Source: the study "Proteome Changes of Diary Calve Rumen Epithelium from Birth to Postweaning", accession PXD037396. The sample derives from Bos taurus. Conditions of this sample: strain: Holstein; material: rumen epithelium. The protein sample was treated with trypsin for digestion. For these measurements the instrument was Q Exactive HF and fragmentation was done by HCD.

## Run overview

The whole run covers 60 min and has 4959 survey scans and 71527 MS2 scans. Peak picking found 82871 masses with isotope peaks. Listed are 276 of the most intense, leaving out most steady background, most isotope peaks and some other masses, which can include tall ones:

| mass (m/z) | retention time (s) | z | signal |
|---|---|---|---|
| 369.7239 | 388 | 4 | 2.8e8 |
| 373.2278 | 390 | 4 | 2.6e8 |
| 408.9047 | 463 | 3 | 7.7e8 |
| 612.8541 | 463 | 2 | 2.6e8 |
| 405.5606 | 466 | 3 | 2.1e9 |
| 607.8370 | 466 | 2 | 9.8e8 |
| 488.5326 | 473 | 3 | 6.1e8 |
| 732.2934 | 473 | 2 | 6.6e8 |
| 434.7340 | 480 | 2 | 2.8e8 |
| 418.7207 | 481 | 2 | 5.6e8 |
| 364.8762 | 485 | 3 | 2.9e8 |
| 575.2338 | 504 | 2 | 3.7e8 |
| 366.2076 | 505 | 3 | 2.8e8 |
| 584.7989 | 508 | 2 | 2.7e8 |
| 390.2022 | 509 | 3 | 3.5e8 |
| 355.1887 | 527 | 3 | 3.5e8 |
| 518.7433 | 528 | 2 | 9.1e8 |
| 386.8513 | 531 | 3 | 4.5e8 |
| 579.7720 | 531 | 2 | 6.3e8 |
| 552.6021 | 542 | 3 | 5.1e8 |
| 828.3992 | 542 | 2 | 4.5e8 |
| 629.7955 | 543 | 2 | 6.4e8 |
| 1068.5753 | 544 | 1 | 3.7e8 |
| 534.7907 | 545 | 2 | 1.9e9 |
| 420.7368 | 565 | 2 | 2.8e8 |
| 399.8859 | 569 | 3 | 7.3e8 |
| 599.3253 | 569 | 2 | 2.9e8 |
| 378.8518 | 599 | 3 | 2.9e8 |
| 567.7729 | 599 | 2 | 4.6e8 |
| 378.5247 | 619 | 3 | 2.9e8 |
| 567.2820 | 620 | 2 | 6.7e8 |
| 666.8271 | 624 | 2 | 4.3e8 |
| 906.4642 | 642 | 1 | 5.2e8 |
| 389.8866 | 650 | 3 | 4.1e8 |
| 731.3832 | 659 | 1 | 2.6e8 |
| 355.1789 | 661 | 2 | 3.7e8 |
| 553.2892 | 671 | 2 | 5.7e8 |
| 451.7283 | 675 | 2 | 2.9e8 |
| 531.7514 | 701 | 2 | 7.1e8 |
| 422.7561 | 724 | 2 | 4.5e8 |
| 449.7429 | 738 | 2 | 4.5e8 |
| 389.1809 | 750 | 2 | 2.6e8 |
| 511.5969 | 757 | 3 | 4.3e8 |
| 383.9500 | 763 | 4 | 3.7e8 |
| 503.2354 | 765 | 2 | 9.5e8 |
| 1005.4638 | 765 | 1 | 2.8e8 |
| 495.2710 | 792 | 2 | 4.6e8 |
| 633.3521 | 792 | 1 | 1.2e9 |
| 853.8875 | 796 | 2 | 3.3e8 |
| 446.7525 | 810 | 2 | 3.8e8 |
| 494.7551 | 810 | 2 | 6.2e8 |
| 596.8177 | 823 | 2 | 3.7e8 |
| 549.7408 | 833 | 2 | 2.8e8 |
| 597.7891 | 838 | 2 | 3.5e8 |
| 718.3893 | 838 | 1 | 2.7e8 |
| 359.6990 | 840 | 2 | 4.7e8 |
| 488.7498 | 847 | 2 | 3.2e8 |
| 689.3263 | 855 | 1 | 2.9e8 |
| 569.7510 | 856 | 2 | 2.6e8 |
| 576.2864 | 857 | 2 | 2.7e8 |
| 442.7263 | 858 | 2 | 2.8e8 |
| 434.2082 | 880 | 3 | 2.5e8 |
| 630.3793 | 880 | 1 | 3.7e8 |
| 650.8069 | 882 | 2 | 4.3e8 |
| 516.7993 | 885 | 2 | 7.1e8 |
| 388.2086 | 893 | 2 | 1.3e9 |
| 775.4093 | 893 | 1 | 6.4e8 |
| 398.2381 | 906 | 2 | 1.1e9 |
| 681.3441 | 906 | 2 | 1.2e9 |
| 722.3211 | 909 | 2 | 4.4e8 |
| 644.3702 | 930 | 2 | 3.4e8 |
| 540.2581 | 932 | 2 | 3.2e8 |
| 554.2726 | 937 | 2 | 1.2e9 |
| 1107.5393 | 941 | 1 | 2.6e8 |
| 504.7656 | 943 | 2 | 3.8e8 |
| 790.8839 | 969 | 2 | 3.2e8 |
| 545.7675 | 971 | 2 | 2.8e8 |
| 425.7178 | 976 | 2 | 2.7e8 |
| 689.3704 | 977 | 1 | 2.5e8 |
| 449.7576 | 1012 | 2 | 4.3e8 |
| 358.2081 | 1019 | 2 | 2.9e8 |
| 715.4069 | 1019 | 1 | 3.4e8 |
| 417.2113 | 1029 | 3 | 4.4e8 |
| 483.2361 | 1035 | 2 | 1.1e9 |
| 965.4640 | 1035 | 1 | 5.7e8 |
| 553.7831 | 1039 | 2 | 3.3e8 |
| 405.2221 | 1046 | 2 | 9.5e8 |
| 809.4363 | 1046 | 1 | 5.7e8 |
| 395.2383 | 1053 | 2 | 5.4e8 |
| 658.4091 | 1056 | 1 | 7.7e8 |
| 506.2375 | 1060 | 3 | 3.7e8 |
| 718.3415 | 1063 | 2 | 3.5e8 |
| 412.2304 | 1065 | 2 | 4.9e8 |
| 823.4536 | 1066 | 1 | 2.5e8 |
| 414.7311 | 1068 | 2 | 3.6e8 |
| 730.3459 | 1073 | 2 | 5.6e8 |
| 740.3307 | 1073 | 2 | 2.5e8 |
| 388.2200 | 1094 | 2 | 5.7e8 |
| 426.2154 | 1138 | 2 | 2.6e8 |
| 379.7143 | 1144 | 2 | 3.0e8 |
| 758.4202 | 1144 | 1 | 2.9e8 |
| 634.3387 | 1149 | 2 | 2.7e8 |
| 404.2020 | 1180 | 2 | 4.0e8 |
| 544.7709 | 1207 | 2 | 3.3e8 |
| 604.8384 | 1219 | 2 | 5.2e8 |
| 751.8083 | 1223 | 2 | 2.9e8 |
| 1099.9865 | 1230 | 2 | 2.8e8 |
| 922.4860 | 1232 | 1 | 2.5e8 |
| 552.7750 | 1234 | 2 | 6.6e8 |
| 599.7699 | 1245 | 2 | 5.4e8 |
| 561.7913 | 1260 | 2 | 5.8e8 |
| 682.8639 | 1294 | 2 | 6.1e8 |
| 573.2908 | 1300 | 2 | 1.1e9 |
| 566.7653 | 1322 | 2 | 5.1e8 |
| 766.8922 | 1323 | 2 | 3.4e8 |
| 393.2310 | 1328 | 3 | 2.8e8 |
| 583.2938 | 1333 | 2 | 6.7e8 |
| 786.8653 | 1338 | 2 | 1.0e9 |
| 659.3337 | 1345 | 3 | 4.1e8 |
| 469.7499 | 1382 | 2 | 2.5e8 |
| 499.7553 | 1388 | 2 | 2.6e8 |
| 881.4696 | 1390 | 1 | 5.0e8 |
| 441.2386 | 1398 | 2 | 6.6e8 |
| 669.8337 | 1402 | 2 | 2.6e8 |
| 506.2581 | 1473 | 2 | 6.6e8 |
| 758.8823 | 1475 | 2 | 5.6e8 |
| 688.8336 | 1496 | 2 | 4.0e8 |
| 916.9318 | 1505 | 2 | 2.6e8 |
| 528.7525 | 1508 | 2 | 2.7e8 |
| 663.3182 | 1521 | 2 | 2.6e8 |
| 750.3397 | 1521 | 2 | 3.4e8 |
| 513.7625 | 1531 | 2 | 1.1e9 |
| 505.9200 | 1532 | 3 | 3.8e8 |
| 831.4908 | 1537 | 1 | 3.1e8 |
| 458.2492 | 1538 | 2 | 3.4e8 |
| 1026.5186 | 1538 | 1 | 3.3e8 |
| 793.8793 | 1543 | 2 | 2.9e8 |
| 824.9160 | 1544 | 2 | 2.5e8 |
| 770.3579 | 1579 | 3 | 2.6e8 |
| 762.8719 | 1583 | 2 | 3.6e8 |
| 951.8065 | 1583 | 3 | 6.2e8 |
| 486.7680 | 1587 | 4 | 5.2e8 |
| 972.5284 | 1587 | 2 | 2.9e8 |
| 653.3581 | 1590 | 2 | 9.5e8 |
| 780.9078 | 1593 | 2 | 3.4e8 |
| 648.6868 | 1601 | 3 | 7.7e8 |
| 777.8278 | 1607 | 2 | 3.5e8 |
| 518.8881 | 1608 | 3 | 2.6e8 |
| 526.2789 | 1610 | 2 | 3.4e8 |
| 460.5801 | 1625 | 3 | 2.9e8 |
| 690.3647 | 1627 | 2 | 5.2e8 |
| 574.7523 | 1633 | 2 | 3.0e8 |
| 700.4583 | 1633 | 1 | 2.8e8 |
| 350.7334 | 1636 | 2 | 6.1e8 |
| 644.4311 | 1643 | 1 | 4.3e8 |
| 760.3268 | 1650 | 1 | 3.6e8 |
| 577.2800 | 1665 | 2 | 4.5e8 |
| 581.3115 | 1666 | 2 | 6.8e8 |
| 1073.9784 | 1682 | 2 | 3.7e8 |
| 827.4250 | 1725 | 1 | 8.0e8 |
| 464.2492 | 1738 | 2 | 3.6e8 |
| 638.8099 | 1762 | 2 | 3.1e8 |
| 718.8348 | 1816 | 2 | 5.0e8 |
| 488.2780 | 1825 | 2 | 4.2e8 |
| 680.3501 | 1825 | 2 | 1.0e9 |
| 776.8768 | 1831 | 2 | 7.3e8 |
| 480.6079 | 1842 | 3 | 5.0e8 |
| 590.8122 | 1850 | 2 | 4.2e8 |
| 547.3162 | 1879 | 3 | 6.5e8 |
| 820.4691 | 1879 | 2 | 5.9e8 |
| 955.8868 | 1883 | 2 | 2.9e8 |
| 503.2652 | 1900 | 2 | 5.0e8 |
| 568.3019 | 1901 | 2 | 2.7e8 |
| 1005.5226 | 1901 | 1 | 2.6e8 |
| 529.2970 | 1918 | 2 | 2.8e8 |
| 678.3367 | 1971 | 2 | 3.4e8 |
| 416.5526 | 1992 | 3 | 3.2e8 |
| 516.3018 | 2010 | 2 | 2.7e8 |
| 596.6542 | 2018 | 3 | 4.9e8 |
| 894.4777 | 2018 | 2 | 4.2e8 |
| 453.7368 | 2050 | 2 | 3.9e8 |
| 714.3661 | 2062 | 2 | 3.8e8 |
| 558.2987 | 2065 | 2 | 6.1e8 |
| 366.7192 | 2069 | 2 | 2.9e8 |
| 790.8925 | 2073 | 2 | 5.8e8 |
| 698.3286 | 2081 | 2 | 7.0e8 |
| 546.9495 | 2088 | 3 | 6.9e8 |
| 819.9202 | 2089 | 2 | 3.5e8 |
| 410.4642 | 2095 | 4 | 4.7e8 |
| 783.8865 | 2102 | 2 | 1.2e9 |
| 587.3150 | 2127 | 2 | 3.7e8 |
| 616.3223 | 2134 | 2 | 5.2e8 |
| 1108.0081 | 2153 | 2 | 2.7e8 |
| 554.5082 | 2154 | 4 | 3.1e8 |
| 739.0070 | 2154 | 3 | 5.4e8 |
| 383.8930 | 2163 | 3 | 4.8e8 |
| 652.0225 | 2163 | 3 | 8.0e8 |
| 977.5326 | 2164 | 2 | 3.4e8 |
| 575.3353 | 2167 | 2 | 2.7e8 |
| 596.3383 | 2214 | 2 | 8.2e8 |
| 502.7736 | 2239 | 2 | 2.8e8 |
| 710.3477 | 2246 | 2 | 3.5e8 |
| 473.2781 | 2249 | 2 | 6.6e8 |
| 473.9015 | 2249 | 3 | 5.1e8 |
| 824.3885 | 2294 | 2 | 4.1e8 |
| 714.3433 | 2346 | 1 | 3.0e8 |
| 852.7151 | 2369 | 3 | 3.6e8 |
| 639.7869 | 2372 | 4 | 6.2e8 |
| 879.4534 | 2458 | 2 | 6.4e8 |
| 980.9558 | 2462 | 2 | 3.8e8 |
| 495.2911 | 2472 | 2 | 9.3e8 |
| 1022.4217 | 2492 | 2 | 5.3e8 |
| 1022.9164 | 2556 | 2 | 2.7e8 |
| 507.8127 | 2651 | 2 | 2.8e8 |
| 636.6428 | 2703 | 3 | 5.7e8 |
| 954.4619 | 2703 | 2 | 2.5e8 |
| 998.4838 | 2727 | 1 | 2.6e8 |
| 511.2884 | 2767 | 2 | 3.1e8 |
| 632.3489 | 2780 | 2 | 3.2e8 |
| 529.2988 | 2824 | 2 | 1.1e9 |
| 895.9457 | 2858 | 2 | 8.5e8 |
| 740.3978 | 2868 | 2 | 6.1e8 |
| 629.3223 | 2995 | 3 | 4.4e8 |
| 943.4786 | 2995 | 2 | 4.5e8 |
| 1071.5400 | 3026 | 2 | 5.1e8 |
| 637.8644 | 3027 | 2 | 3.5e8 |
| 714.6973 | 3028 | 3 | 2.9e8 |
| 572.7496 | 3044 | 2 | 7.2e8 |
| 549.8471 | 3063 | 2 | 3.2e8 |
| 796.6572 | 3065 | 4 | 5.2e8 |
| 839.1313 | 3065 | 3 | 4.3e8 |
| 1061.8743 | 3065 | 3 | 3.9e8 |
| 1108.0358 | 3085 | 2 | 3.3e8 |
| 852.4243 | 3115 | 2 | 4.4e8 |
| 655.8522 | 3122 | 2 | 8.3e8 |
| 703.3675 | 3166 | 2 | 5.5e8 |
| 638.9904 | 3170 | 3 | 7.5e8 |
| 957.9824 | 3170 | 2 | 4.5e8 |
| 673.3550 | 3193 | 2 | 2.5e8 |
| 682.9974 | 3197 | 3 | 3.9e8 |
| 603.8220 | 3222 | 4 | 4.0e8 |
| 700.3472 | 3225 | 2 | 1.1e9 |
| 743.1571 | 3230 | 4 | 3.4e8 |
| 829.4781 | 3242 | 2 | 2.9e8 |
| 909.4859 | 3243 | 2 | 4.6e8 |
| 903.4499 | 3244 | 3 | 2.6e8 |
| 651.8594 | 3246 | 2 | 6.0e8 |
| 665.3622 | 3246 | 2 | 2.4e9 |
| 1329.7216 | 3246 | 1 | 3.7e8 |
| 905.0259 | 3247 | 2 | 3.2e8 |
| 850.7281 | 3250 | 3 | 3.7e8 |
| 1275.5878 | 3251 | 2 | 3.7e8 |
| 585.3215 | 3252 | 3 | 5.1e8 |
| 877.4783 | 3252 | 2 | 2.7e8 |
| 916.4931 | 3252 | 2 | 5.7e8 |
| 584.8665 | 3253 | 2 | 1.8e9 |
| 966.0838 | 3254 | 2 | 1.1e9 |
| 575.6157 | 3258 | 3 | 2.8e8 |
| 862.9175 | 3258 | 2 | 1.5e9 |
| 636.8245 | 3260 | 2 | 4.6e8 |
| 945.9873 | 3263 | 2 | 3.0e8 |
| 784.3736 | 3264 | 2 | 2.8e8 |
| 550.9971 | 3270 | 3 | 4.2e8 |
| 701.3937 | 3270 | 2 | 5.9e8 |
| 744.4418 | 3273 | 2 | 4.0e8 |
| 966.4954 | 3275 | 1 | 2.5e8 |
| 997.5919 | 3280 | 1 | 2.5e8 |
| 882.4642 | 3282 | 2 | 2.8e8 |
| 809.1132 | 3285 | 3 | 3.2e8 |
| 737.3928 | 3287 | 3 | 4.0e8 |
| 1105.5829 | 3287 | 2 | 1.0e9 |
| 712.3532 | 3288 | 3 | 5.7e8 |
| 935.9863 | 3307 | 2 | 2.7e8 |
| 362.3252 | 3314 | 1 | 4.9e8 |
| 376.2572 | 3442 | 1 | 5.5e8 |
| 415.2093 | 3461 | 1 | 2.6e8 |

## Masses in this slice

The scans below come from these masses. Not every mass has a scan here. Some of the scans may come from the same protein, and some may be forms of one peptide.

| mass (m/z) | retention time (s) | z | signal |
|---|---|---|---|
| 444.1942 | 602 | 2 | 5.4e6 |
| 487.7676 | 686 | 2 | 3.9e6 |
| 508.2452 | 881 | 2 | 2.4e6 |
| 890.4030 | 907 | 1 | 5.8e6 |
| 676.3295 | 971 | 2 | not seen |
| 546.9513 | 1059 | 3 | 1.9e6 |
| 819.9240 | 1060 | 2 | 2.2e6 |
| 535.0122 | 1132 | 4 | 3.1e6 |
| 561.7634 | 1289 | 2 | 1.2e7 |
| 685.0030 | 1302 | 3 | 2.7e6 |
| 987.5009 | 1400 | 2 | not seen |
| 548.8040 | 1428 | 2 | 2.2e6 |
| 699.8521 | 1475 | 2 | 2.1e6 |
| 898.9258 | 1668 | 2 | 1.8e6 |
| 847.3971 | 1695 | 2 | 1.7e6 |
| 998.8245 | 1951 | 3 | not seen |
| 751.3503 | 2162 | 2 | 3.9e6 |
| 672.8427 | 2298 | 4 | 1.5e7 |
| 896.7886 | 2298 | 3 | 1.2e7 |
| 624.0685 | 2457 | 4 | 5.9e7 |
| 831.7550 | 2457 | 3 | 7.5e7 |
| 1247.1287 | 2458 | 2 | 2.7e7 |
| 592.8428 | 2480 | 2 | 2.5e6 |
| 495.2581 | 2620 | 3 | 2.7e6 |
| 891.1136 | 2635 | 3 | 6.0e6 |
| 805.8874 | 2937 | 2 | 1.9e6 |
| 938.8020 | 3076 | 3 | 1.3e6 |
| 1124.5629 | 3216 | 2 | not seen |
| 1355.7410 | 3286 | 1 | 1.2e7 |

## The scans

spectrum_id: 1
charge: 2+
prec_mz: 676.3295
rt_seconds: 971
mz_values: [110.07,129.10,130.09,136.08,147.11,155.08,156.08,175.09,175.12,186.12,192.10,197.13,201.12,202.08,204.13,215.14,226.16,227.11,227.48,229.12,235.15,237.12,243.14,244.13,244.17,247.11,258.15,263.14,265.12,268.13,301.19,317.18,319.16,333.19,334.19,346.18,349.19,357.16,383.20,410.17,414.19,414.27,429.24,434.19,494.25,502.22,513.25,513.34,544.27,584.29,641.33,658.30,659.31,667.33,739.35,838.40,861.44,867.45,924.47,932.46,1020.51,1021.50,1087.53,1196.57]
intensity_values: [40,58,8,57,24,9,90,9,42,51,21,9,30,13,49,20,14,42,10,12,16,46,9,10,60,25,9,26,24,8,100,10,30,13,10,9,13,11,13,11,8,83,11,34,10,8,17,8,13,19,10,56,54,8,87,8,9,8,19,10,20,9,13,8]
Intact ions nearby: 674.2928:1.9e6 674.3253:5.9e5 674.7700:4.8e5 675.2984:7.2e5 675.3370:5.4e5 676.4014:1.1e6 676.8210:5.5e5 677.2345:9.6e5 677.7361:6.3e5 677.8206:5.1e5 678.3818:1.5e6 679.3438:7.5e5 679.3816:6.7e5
Peak identities:
156.08  y1
227.11  y2
383.20  y4
739.35  y7
867.45  y8
924.47  y9
1087.53  y10
544.27  y10^2
265.12  b2
1196.57  b11
247.11  b2-H2O
410.17  b3-H2O
237.12  a2
667.33  precursor-H2O^2
349.19  int YGK
357.16  int PMQ
513.25  int PMQGV
584.29  int PMQGVA
110.07  H immonium
136.08  Y immonium
Best hit: YTYGKPMQGVAH (firm)

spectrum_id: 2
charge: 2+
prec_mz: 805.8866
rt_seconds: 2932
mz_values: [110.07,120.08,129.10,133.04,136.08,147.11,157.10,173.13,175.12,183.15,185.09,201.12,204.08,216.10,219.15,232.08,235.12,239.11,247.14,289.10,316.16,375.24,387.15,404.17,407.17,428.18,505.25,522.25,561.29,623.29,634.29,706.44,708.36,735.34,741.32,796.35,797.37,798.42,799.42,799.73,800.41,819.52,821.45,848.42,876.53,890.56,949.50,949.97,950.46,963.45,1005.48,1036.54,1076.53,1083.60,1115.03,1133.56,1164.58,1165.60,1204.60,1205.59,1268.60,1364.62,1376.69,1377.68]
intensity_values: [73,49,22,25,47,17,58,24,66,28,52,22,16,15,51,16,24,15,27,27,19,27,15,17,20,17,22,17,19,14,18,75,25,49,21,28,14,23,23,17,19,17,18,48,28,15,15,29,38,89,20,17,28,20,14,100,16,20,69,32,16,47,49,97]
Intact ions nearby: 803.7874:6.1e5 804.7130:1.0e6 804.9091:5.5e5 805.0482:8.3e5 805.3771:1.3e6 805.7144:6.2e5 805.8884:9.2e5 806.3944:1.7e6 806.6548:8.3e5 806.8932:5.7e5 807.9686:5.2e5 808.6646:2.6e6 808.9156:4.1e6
Peak identities:
175.12  y1
505.25  y4
634.29  y5
735.34  y6
848.42  y7
963.45  y8
1076.53  y9
1133.56  y10
1204.60  y11
1364.62  y12
247.14  b2
407.17  b3
219.15  a2
797.37  precursor-NH3^2
289.10  int C[+57.0215]AG
120.08  F immonium
133.04  C(cam) immonium
Best hit: VFC[+57.0215]AGLDLTEIC[+57.0215]GR (firm)
Probable co-eluting peptide: SPSDQPWTHPDQSQLFADLSR, charge 3, m/z 804.71; its peaks: b2 185.09, y3 375.24, b4 387.15, y6 708.36, y7 821.45, y8 949.50, y9 1036.54

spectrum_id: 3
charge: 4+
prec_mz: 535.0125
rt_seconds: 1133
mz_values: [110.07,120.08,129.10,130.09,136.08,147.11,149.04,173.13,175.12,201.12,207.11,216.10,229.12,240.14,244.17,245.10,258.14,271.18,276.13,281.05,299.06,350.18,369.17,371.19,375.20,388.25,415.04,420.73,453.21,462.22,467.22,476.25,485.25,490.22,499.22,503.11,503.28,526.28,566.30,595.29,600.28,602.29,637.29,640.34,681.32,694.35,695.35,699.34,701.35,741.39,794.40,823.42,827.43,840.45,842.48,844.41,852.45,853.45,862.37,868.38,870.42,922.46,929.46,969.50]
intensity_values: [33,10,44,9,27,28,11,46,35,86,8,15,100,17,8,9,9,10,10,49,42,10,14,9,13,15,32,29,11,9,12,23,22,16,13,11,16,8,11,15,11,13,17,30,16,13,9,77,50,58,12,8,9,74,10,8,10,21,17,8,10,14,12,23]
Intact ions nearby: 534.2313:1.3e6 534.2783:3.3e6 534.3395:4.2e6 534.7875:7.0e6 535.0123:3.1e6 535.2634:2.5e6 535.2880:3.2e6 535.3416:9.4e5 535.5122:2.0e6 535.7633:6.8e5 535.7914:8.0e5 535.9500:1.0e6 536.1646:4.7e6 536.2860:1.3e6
Peak identities:
175.12  y1
602.29  y4
699.34  y5
350.18  y5^2
827.43  y6
245.10  b2
600.28  b6
369.17  b7^2
462.22  b9^2
453.21  b9-H2O^2
110.07  H immonium
136.08  Y immonium
Best hit: PM[+15.9949]QGVAHVSVC[+57.0215]QKPYTYR (tentative); P[+15.9949]MQGVAHVSVC[+57.0215]QKPYTYR (speculative)
The doubt is over which residue is modified.

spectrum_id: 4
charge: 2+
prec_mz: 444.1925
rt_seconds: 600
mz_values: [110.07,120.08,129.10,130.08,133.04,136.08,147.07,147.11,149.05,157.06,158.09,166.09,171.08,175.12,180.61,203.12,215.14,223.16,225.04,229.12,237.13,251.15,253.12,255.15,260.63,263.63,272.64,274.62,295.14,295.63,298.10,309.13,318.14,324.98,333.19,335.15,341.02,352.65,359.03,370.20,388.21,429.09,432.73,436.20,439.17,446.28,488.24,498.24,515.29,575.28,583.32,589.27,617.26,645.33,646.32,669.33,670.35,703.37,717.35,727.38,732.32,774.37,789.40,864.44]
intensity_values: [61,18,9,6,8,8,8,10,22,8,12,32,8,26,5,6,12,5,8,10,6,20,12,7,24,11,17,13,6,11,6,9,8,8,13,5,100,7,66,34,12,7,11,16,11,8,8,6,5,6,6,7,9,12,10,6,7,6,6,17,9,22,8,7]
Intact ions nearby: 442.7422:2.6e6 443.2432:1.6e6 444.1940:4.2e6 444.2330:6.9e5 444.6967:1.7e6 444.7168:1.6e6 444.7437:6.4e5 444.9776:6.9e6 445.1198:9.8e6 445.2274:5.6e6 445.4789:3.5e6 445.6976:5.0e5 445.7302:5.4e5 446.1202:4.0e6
Peak identities:
166.09  y1
253.12  y2
251.15  b2
388.21  b3
274.62  b4^2
318.14  b5^2
370.20  b3-H2O
617.26  b5-H2O
309.13  b5-H2O^2
352.65  b6-H2O^2
223.16  a2
110.07  H immonium
120.08  F immonium
133.04  C(cam) immonium
Best hit: HLHC[+57.0215]SSF (firm)

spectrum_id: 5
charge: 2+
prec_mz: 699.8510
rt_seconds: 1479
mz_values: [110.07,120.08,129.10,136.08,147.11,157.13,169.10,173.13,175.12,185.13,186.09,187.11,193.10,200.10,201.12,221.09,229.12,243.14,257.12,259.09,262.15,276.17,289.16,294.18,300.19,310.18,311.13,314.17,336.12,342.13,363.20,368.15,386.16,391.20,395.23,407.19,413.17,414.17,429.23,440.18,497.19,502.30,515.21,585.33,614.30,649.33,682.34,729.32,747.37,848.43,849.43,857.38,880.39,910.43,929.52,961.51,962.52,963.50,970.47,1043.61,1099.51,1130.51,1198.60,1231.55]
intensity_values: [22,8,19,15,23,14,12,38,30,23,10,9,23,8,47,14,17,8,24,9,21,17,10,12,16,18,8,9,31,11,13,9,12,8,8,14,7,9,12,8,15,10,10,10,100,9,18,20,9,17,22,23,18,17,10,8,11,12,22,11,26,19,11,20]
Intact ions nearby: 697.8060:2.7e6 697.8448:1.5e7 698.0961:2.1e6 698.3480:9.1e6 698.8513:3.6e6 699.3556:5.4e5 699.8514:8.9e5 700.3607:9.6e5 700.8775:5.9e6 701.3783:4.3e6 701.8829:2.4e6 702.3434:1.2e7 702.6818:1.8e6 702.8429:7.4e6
Peak identities:
175.12  y1
289.16  y2
614.30  y5
729.32  y6
857.38  y7
970.47  y8
1099.51  y9
201.12  b2
300.19  b3
429.23  b4
173.13  a2
Best hit: SIVELQDPNNNR (firm)

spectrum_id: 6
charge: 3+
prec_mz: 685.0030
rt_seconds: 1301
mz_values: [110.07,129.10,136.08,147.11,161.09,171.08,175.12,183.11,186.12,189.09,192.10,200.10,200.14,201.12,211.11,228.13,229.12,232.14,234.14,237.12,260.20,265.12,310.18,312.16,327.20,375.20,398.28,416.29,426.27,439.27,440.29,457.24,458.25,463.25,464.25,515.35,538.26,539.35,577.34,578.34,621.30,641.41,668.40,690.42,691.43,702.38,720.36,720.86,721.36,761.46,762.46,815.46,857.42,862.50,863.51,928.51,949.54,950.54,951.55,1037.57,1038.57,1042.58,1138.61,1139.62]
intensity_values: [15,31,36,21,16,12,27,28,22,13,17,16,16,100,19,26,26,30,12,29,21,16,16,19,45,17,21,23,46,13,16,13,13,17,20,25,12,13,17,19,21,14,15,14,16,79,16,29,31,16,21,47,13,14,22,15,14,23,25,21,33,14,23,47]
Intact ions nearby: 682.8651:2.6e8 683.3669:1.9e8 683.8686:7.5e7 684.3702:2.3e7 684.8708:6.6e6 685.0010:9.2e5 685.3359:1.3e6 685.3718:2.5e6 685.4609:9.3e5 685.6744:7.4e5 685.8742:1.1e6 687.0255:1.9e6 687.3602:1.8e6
Peak identities:
147.11  y1
621.30  y5
720.36  y6
857.42  y7
720.86  y13^2
265.12  b2
129.10  y1-H2O
237.12  a2
110.07  H immonium
136.08  Y immonium
721.36  y13^2 iso1
Best hit: YTYGKPMQGVAHVSVC[+57.0215]QK (fair)

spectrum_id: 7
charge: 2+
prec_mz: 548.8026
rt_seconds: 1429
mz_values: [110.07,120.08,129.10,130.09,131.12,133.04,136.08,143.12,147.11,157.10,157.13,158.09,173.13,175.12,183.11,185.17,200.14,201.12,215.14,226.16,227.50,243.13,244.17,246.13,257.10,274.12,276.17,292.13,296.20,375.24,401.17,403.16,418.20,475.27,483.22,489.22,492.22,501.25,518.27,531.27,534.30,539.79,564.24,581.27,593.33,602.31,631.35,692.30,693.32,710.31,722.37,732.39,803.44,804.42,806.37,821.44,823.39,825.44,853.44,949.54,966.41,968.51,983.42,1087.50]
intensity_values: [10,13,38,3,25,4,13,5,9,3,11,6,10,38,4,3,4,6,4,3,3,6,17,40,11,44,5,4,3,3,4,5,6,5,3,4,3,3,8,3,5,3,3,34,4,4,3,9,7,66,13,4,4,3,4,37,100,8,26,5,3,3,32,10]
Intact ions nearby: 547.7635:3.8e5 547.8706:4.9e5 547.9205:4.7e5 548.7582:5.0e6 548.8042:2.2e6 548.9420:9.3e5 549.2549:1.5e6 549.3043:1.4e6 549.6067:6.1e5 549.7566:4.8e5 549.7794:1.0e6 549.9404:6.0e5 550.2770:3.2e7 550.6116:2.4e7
Peak identities:
147.11  y1
244.17  y2
593.33  y5
722.37  y6
821.44  y7
949.54  y8
475.27  y8^2
276.17  b2
375.24  b3
853.44  b7
129.10  y1-H2O
130.09  y1-NH3
226.16  y2-H2O
120.08  F immonium
Best hit: FKVEVVEPK plus a sodium ion in place of a proton (+21.982 Da), site not determined (good)

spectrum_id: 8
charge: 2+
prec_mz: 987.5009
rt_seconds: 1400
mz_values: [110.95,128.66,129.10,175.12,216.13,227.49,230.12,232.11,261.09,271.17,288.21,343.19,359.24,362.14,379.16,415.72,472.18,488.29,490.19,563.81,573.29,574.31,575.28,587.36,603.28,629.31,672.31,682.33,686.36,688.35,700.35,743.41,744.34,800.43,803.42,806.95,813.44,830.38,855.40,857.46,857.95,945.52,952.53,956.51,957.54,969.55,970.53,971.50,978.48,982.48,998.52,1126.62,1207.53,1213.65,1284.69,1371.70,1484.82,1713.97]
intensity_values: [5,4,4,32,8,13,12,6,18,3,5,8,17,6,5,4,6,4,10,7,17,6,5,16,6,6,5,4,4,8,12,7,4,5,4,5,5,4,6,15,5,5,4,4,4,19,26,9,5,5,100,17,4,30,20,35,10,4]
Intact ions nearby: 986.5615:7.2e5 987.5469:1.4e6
Peak identities:
175.12  y1
573.29  y5
743.41  y7
800.43  y8
998.52  y10
1126.62  y11
563.81  y11^2
1213.65  y12
1284.69  y13
1371.70  y14
686.36  y14^2
1484.82  y15
806.95  y16^2
857.46  y17^2
261.09  b2
362.14  b3
490.19  b4
603.28  b5
472.18  b4-H2O
672.31  b6-H2O
830.38  b8-H2O
575.28  a5
978.48  precursor-H2O^2
216.13  int SK
230.12  int TQ
343.19  int TQL
Best hit: METQLSASKPTGGLPETAR (firm)

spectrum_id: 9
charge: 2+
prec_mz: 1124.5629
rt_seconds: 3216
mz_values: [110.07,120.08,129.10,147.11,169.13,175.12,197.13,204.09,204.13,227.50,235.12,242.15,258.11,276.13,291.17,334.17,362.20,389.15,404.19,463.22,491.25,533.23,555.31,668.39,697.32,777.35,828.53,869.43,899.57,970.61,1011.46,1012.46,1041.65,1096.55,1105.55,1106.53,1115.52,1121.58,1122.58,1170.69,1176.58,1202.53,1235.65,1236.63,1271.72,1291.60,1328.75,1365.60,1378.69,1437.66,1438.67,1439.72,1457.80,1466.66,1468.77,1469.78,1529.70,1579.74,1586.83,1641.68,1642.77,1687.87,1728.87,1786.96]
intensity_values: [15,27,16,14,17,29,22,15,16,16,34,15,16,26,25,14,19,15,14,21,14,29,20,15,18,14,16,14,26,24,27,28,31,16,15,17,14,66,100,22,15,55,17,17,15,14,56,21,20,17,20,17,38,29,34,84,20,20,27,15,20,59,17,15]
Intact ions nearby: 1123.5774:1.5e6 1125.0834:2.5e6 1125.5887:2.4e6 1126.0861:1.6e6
Peak identities:
147.11  y1
1202.53  y10
1365.60  y11
1466.66  y12
1579.74  y13
555.31  b6
668.39  b7
129.10  y1-H2O
Best hit: EALAGLLITYPNSQEAENWK via the M+1 peak (tentative)

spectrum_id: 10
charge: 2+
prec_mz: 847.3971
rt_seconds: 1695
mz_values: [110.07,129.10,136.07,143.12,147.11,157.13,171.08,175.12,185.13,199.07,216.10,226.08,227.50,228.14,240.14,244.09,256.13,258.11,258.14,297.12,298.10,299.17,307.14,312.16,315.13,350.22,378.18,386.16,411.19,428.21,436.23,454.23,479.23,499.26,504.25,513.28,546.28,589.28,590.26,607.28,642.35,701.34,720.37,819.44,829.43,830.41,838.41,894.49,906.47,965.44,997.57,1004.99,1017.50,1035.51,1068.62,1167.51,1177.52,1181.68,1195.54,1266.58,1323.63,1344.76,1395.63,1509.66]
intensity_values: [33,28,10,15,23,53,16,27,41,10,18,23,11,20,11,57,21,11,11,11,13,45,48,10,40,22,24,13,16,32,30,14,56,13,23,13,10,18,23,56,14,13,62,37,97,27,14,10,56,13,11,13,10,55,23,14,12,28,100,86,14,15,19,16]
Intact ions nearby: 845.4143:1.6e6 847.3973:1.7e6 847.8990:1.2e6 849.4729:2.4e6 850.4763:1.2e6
Peak identities:
147.11  y1
307.14  y2
378.18  y3
479.23  y4
607.28  y5
720.37  y6
819.44  y7
906.47  y8
1035.51  y9
1195.54  y10
1266.58  y11
1395.63  y12
1509.66  y13
185.13  b2
299.17  b3
428.21  b4
129.10  y1-H2O
589.28  y5-H2O
590.26  y5-NH3
1017.50  y9-H2O
1177.52  y10-H2O
411.19  b4-NH3
157.13  a2
216.10  int NE-CO
226.08  int NE-H2O
228.14  int LN
244.09  int NE
297.12  int NEA-H2O
315.13  int NEA
Best hit: ALNEAC[+57.0215]ESVIQTAC[+57.0215]K (firm)

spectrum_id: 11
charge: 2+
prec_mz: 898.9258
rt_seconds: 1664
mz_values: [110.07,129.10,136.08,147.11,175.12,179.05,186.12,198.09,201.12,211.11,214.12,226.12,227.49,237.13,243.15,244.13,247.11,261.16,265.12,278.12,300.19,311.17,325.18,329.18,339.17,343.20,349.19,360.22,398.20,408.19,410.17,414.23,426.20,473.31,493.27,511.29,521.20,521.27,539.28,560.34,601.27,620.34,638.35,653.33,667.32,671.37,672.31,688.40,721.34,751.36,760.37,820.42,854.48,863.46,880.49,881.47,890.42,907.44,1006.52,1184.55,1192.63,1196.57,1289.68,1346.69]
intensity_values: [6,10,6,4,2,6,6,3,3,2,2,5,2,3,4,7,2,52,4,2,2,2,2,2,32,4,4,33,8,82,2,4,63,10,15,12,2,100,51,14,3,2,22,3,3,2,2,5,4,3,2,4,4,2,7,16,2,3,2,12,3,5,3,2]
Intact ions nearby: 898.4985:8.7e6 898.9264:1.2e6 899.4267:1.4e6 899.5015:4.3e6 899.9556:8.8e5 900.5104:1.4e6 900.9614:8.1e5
Against scan 1, the neutral mass is about 445.19 Da heavier. Recurring here: that scan's b2 and b11. Shifted by that mass: scan 1's y1 to 601.27 (y5 here), y2 to 672.31 (y6 here), y7 to 1184.55 (y11 here).
Peak identities:
179.05  y1
278.12  y2
601.27  y5
672.31  y6
1184.55  y11
265.12  b2
1196.57  b11
667.32  b12^2
760.37  b14^2
247.11  b2-H2O
410.17  b3-H2O
751.36  b14-H2O^2
890.42  precursor-NH3^2
110.07  H immonium
136.08  Y immonium
Best hit: YTYGKPMQGVAHVSVC[+57.0215] (fair)

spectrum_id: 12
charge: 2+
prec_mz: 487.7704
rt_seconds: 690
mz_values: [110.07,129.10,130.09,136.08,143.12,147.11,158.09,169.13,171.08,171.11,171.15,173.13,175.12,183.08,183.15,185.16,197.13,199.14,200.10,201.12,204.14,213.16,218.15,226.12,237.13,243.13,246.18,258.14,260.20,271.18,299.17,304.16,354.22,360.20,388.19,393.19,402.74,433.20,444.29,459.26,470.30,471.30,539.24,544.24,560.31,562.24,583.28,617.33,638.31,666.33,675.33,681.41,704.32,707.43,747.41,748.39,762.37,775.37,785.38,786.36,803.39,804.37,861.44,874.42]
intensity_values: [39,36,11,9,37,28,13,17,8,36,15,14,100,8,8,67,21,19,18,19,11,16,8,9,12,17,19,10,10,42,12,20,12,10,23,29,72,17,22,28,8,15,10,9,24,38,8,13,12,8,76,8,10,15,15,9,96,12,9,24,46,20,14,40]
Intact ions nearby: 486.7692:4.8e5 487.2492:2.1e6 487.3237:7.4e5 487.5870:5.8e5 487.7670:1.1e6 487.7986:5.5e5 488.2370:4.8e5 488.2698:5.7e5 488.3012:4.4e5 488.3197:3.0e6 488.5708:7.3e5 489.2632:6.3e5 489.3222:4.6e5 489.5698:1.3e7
Peak identities:
175.12  y1
360.20  y3
459.26  y4
560.31  y5
675.33  y6
762.37  y7
861.44  y8
213.16  b2
158.09  y1-NH3
185.16  a2
258.14  int TVG
Best hit: LVSDTVGQR (good)
Probable co-eluting peptide: VAQLEEER, charge 2, m/z 487.25; its peaks: b2 171.11, b3 299.17, y2 304.16, y3 433.20, y4 562.24, y6 803.39, y7 874.42

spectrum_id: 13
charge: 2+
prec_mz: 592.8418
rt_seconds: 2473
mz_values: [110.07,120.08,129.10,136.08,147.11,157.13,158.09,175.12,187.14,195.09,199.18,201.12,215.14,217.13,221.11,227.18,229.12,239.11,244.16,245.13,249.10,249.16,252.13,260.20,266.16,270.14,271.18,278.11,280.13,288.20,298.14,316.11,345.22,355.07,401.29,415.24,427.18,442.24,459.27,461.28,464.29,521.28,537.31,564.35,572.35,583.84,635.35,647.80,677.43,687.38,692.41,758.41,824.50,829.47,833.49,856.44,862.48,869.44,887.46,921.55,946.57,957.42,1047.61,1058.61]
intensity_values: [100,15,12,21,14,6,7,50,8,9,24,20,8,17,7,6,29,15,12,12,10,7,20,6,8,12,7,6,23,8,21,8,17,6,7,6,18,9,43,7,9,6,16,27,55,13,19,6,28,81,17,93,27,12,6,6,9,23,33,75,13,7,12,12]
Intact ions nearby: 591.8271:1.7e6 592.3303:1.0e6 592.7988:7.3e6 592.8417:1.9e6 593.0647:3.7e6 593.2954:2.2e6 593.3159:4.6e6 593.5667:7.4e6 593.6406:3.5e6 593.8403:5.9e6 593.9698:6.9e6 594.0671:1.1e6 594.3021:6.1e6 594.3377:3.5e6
Peak identities:
147.11  y1
260.20  y2
464.29  y4
833.49  y7
946.57  y8
1047.61  y9
239.11  b2
129.10  y1-H2O
221.11  b2-H2O
583.84  precursor-H2O^2
110.07  H immonium
120.08  F immonium
Best hit: HTLLQQFGLK (good)

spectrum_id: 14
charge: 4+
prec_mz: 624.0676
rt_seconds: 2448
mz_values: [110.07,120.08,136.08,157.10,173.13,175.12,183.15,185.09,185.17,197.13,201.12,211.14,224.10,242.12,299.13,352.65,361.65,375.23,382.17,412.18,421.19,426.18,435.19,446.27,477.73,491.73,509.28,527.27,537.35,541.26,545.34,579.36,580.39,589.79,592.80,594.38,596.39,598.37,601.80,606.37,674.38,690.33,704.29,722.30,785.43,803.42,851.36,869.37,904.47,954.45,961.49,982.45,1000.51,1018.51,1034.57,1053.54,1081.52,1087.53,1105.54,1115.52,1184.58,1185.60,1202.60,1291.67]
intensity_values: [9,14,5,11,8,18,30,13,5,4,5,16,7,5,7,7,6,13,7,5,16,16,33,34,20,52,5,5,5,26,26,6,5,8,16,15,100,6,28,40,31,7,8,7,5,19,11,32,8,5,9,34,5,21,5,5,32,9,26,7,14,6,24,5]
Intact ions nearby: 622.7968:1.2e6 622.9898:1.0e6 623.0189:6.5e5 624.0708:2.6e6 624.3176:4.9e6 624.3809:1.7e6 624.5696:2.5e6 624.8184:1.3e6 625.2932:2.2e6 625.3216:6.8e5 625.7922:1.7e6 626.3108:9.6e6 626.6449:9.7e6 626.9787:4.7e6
Peak identities:
175.12  y1
375.23  y3
446.27  y4
545.34  y5
674.38  y6
803.42  y7
904.47  y8
961.49  y9
1018.51  y10
1105.54  y11
1202.60  y12
601.80  y12^2
1053.54  y20^2
527.27  y20^4
722.30  b6
361.65  b6^2
869.37  b7
435.19  b7^2
982.45  b8
491.73  b8^2
1081.52  b9
541.26  b9^2
589.79  b10^2
1291.67  b11
1000.51  y10-H2O
1087.53  y11-H2O
1184.58  y12-H2O
592.80  y12-H2O^2
704.29  b6-H2O
352.65  b6-H2O^2
851.36  b7-H2O
426.18  b7-H2O^2
157.10  int PS-CO
173.13  int TV-CO
183.15  int PL-CO
185.09  int PS
197.13  int VP
201.12  int TV
211.14  int PL
299.13  int PSGG
110.07  H immonium
120.08  F immonium
Best hit: HLHC[+57.0215]SSFLVPLPSGGTEEVATVR (firm)

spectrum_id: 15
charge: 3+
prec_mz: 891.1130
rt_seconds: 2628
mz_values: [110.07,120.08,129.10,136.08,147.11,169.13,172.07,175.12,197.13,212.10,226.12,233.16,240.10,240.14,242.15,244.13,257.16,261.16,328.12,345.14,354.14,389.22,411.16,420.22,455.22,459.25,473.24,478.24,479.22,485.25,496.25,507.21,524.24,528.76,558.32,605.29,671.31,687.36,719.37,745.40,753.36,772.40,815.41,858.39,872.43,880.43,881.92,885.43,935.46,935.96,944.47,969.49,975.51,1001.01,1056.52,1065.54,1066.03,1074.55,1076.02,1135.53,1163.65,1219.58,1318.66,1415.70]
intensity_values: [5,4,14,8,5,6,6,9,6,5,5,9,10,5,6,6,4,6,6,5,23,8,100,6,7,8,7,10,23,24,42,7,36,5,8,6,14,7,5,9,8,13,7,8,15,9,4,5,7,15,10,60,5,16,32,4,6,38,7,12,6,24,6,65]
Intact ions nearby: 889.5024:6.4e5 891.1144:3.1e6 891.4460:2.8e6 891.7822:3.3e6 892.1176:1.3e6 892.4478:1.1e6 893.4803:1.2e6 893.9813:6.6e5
Peak identities:
175.12  y1
459.25  y3
558.32  y4
687.36  y5
815.41  y6
872.43  y7
969.49  y8
485.25  y8^2
1056.52  y9
528.76  y9^2
1219.58  y10
1318.66  y11
1415.70  y12
772.40  y13^2
880.43  y15^2
944.47  y16^2
1001.01  y17^2
1074.55  y18^2
240.10  b2
354.14  b3
411.16  b4
524.24  b5
671.31  b6
935.46  y16-H2O^2
935.96  y16-NH3^2
1065.54  y18-H2O^2
1066.03  y18-NH3^2
507.21  b5-NH3
212.10  a2
496.25  a5
885.43  precursor-NH3^3
169.13  int PV-CO
172.07  int NG
197.13  int PV
233.16  int IF-CO
242.15  int IQ
244.13  int DK
261.16  int IF
389.22  int FIQ
473.24  int QTDK
110.07  H immonium
120.08  F immonium
136.08  Y immonium
Best hit: [-17.0265]-QQNGIFIQTDKPVYSPGQEVHFR (firm)

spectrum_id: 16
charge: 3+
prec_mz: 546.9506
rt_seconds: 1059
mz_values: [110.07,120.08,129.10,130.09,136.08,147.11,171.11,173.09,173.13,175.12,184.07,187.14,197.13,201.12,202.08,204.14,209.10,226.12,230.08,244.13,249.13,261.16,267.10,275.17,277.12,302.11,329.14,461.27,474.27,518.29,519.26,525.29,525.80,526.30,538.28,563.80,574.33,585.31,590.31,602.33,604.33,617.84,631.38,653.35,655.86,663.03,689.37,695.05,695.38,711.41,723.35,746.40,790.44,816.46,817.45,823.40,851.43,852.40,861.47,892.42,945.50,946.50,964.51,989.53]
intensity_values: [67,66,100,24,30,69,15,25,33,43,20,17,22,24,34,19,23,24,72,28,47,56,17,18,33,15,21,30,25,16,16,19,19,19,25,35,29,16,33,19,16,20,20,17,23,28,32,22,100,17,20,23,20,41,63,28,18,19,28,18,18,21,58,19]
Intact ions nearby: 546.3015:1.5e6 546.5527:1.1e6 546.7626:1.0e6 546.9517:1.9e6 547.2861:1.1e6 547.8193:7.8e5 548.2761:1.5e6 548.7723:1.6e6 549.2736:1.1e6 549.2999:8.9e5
Peak identities:
147.11  y1
261.16  y2
461.27  y4
590.31  y5
689.37  y6
790.44  y7
861.47  y8
989.53  y9
563.80  y10^2
655.86  y12^2
230.08  b2
329.14  b3
129.10  y1-H2O
130.09  y1-NH3
244.13  y2-NH3
202.08  a2
110.07  H immonium
Best hit: NDVLAHQATVETVNK (firm)

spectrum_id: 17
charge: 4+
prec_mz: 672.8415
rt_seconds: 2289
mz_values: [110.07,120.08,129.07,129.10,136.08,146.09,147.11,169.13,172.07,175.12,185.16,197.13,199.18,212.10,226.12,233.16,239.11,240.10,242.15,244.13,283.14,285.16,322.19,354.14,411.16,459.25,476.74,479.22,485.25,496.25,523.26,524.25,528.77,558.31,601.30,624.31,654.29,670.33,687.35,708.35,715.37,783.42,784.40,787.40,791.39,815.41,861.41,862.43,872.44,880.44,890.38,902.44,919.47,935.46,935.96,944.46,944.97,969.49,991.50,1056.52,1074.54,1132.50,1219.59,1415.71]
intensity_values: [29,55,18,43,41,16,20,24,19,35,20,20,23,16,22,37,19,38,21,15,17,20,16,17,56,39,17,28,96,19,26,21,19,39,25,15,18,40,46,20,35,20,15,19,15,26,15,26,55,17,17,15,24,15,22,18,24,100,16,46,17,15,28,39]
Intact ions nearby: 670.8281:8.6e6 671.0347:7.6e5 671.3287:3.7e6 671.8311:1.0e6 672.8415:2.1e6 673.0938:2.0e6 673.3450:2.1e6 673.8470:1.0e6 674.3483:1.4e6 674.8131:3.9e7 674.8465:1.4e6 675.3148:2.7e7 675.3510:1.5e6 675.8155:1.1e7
Compared with scan 15, the neutral mass is about 17.02 Da heavier. The peaks in common include scan 15's y8^2, y9, y9^2, y10, y12, y15^2, y16^2 and y18^2.
Peak identities:
175.12  y1
322.19  y2
459.25  y3
558.31  y4
687.35  y5
815.41  y6
872.44  y7
969.49  y8
485.25  y8^2
1056.52  y9
528.77  y9^2
1219.59  y10
1415.71  y12
708.35  y12^2
880.44  y15^2
944.46  y16^2
1074.54  y18^2
476.74  y8-NH3^2
935.46  y16-H2O^2
935.96  y16-NH3^2
239.11  b2-H2O
240.10  b2-NH3
354.14  b3-NH3
411.16  b4-NH3
523.26  b5-H2O
524.25  b5-NH3
670.33  b6-H2O
783.42  b7-H2O
784.40  b7-NH3
169.13  int PV-CO
172.07  int NG
197.13  int PV
283.14  int PGQ
110.07  H immonium
120.08  F immonium
136.08  Y immonium
944.97  y16^2 iso1
Best hit: QQNGIFIQTDKPVYSPGQEVHFR (firm)

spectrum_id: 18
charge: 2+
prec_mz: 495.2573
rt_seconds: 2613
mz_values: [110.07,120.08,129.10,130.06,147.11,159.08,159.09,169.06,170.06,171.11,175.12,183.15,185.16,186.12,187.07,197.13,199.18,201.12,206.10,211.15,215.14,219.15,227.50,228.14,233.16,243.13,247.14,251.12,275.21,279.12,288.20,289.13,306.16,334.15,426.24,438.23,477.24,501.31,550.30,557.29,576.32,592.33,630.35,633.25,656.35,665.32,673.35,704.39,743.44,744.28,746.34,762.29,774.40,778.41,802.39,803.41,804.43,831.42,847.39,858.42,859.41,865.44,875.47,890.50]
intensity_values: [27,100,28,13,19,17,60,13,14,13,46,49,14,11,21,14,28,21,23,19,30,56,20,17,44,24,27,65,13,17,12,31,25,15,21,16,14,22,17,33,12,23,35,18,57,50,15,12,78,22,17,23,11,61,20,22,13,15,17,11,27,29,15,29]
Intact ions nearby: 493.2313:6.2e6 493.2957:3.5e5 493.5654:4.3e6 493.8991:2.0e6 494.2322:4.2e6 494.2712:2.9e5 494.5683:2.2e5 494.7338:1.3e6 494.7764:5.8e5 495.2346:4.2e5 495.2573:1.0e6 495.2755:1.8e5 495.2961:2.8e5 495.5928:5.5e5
Peak identities:
175.12  y1
426.24  y4
557.29  y5
656.35  y6
803.41  y7
334.15  b2
306.16  a2
120.08  F immonium
159.09  W immonium
Best hit: WFVMGPPR (good); NPLDDFLR (speculative)
Another sequence also explains some of the peaks.

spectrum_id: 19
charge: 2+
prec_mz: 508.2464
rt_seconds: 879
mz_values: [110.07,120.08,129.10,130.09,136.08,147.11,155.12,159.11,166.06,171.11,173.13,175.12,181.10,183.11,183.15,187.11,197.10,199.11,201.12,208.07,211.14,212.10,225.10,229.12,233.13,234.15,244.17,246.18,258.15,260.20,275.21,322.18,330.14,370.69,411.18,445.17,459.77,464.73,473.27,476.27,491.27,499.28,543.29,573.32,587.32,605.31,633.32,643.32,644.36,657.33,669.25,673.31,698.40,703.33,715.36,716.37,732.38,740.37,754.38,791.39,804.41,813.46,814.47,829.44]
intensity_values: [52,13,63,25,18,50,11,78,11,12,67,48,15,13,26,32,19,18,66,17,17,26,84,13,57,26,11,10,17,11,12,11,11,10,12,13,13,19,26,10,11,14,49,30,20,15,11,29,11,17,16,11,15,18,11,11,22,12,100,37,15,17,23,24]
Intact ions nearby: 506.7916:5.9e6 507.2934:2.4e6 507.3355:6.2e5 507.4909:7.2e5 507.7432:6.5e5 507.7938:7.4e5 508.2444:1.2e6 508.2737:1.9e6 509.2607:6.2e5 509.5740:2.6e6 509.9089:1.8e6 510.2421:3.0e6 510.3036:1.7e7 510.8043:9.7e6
Peak identities:
147.11  y1
234.15  y2
476.27  y4
605.31  y5
791.39  y6
464.73  y7^2
225.10  b2
411.18  b3
669.25  b5
129.10  y1-H2O
130.09  y1-NH3
197.10  a2
445.17  int WEE
110.07  H immonium
Best hit: SHWEELSK (firm)

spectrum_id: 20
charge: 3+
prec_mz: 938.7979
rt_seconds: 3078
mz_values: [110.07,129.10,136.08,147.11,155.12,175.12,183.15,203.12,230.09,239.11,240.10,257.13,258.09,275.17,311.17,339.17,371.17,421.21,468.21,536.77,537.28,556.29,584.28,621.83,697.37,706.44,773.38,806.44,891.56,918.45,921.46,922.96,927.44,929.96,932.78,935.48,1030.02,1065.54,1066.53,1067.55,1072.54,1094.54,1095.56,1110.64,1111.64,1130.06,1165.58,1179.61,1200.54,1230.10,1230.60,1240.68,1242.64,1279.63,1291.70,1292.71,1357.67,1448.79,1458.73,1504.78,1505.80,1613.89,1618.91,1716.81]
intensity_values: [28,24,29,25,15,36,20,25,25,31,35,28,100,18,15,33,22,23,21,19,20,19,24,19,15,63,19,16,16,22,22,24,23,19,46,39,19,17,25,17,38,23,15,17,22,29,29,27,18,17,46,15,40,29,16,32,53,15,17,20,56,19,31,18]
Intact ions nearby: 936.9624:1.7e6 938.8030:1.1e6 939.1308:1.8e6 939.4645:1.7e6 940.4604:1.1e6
Peak identities:
175.12  y1
806.44  y6
935.48  y7
1072.54  y8
536.77  y8^2
1242.64  y10
621.83  y10^2
1357.67  y11
1458.73  y12
1716.81  y14
922.96  y15^2
1030.02  y17^2
1094.54  y18^2
1130.06  y19^2
1165.58  y20^2
1230.10  y21^2
1279.63  y22^2
257.13  b2
918.45  y7-NH3
239.11  b2-H2O
240.10  b2-NH3
339.17  b3-NH3
468.21  b4-NH3
932.78  precursor-H2O^3
110.07  H immonium
537.28  y8^2 iso1
1230.60  y21^2 iso1
Best hit: QQVEAAETIKEETDGLHEELEFIR (firm)

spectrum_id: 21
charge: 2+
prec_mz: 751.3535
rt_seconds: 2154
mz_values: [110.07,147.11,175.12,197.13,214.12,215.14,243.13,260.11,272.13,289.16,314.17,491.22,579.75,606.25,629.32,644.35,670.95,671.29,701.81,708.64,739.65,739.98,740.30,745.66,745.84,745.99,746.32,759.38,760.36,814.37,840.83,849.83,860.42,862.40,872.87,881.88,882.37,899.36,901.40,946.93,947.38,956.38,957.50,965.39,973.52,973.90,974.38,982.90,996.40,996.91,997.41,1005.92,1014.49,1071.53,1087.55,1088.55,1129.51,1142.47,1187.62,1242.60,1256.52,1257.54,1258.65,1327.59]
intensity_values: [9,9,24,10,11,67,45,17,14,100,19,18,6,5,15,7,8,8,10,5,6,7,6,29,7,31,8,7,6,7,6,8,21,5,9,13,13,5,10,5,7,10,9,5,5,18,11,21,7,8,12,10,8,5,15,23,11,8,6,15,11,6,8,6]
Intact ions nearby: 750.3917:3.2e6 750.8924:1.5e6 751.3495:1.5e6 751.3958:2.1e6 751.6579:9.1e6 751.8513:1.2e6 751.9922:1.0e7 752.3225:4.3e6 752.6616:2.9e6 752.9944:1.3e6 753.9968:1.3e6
Peak identities:
147.11  y1
814.37  y7
901.40  y8
1014.49  y9
1129.51  y10
1242.60  y11
701.81  y12^2
260.11  b2
1142.47  b10
1256.52  b11
Best hit: VC[+57.0215]LDLSPGYDNVK with a sodium ion in place of a proton (+21.982 Da) (unlocalised) (tentative)

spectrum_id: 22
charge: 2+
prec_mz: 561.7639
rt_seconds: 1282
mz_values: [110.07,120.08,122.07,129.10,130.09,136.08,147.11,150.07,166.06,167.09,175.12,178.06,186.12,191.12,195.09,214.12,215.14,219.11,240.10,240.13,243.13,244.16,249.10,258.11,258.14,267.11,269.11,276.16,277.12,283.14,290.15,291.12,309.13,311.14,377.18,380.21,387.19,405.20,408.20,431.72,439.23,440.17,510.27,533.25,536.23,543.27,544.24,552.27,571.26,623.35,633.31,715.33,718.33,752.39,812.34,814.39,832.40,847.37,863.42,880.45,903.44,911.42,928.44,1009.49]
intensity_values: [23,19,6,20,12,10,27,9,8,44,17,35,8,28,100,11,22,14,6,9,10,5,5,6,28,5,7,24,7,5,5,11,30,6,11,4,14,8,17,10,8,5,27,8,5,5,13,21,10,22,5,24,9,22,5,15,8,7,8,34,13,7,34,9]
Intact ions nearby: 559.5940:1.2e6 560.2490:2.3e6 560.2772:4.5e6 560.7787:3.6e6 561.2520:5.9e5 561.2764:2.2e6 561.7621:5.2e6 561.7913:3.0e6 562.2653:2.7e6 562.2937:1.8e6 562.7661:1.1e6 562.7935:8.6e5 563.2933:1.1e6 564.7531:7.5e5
Peak identities:
147.11  y1
276.16  y2
405.20  y3
552.27  y4
715.33  y5
814.39  y6
928.44  y7
533.25  y8^2
195.09  b2
309.13  b3
408.20  b4
571.26  b5
718.33  b6
847.37  b7
129.10  y1-H2O
130.09  y1-NH3
258.14  y2-H2O
387.19  y3-H2O
911.42  y7-NH3
291.12  b3-H2O
167.09  a2
380.21  a4
186.12  int NV-CO
214.12  int NV
277.12  int FE
283.14  int YF-CO
311.14  int YF
377.18  int NVY
110.07  H immonium
120.08  F immonium
136.08  Y immonium
Best hit: GHNVYFEEK (firm)

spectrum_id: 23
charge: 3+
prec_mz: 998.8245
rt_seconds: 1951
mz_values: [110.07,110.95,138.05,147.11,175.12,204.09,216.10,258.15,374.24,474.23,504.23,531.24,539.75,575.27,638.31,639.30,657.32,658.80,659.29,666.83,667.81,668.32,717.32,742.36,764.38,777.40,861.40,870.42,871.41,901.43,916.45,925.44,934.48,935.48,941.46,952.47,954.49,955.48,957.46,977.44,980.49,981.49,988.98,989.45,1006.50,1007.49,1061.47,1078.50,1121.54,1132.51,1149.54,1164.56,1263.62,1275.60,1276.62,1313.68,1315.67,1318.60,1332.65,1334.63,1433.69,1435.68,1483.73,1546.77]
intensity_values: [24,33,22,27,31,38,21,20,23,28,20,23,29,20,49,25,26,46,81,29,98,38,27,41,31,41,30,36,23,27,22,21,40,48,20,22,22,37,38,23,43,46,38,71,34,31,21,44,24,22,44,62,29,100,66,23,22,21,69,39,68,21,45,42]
Peak identities:
147.11  y1
374.24  y3
777.40  y7
935.48  y9
1006.50  y10
1121.54  y11
1275.60  y13
638.31  y13^2
1332.65  y14
666.83  y14^2
1433.69  y15
1546.77  y16
764.38  b6
504.23  b8^2
1078.50  b9
539.75  b9^2
1149.54  b10
575.27  b10^2
639.30  b11^2
1334.63  b12
667.81  b12^2
258.15  y2-NH3
861.40  b7-NH3
989.45  b8-H2O
1061.47  b9-NH3
531.24  b9-NH3^2
1132.51  b10-NH3
658.80  b12-H2O^2
659.29  b12-NH3^2
216.10  int SQ
110.07  H immonium
Best hit: QQHEQLNEAAQGILTGPGDASASTSQVQK via the M+1 peak (firm)

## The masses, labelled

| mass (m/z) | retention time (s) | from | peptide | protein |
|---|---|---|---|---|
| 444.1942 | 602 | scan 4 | HLHC[+57.0215]SSF | A2ML1 |
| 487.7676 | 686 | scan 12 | LVSDTVGQR | MACF1 |
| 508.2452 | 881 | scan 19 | SHWEELSK | MACF1 |
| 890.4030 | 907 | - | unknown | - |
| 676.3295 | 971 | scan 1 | YTYGKPMQGVAH | A2ML1 |
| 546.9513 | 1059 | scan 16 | NDVLAHQATVETVNK | MACF1 |
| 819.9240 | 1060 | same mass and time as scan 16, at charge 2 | NDVLAHQATVETVNK | MACF1 |
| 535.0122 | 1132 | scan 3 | PM[+15.9949]QGVAHVSVC[+57.0215]QKPYTYR (site uncertain) | A2ML1 |
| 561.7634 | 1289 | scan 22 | GHNVYFEEK | A2ML1 |
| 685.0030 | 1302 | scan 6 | YTYGKPMQGVAHVSVC[+57.0215]QK (uncertain) | A2ML1, if the peptide is right |
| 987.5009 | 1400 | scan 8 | METQLSASKPTGGLPETAR | MACF1 |
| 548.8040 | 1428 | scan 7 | FKVEVVEPK with a sodium ion in place of a proton (+21.982 Da); the site is not settled | A2ML1 |
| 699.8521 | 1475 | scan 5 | SIVELQDPNNNR | A2ML1 |
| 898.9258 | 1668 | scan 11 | YTYGKPMQGVAHVSVC[+57.0215] (uncertain) | A2ML1, if the peptide is right |
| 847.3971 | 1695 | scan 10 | ALNEAC[+57.0215]ESVIQTAC[+57.0215]K | GLG1 |
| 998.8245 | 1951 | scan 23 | QQHEQLNEAAQGILTGPGDASASTSQVQK via the M+1 peak | MACF1 |
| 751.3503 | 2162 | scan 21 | VC[+57.0215]LDLSPGYDNVK and a sodium ion in place of a proton (+21.982 Da), position not fixed by the fragments (only a guess) | A2ML1, if the peptide is right |
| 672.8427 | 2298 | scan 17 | QQNGIFIQTDKPVYSPGQEVHFR | A2ML1 |
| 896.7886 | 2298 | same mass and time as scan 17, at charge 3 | QQNGIFIQTDKPVYSPGQEVHFR | A2ML1 |
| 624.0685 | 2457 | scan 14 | HLHC[+57.0215]SSFLVPLPSGGTEEVATVR | A2ML1 |
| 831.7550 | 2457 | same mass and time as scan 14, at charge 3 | HLHC[+57.0215]SSFLVPLPSGGTEEVATVR | A2ML1 |
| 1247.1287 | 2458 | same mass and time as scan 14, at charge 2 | HLHC[+57.0215]SSFLVPLPSGGTEEVATVR | A2ML1 |
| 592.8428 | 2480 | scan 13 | HTLLQQFGLK | A2ML1 |
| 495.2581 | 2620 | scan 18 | WFVMGPPR | JMJD6 |
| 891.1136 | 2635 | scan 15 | [-17.0265]-QQNGIFIQTDKPVYSPGQEVHFR | A2ML1 |
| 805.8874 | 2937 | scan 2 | VFC[+57.0215]AGLDLTEIC[+57.0215]GR | DCI |
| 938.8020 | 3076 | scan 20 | QQVEAAETIKEETDGLHEELEFIR | MACF1 |
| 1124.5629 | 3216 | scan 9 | EALAGLLITYPNSQEAENWK via the M+1 peak (uncertain) | MACF1, if the peptide is right |
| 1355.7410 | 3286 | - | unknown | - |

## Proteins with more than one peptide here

- Scans 1, 3, 4, 5, 7, 13, 14, 15, 17 and 22: 9 peptides of Alpha-2-macroglobulin like 1 (A2ML1, F1MB32). These scans cover residues 65-74, 77-99, 104-112, 120-142, 158-169, 221-229 and 246-268 of its 1458 residues. Scans 6, 11 and 21 may belong here too.
- Scans 8, 12, 16, 19, 20 and 23: 6 peptides of Microtubule actin crosslinking factor 1 (MACF1, A0AAA9S484). These scans cover residues 4555-4583, 4810-4817, 5686-5694, 6074-6097, 6303-6317 and 6383-6401 of its 7426 residues. Scan 9 may belong here too.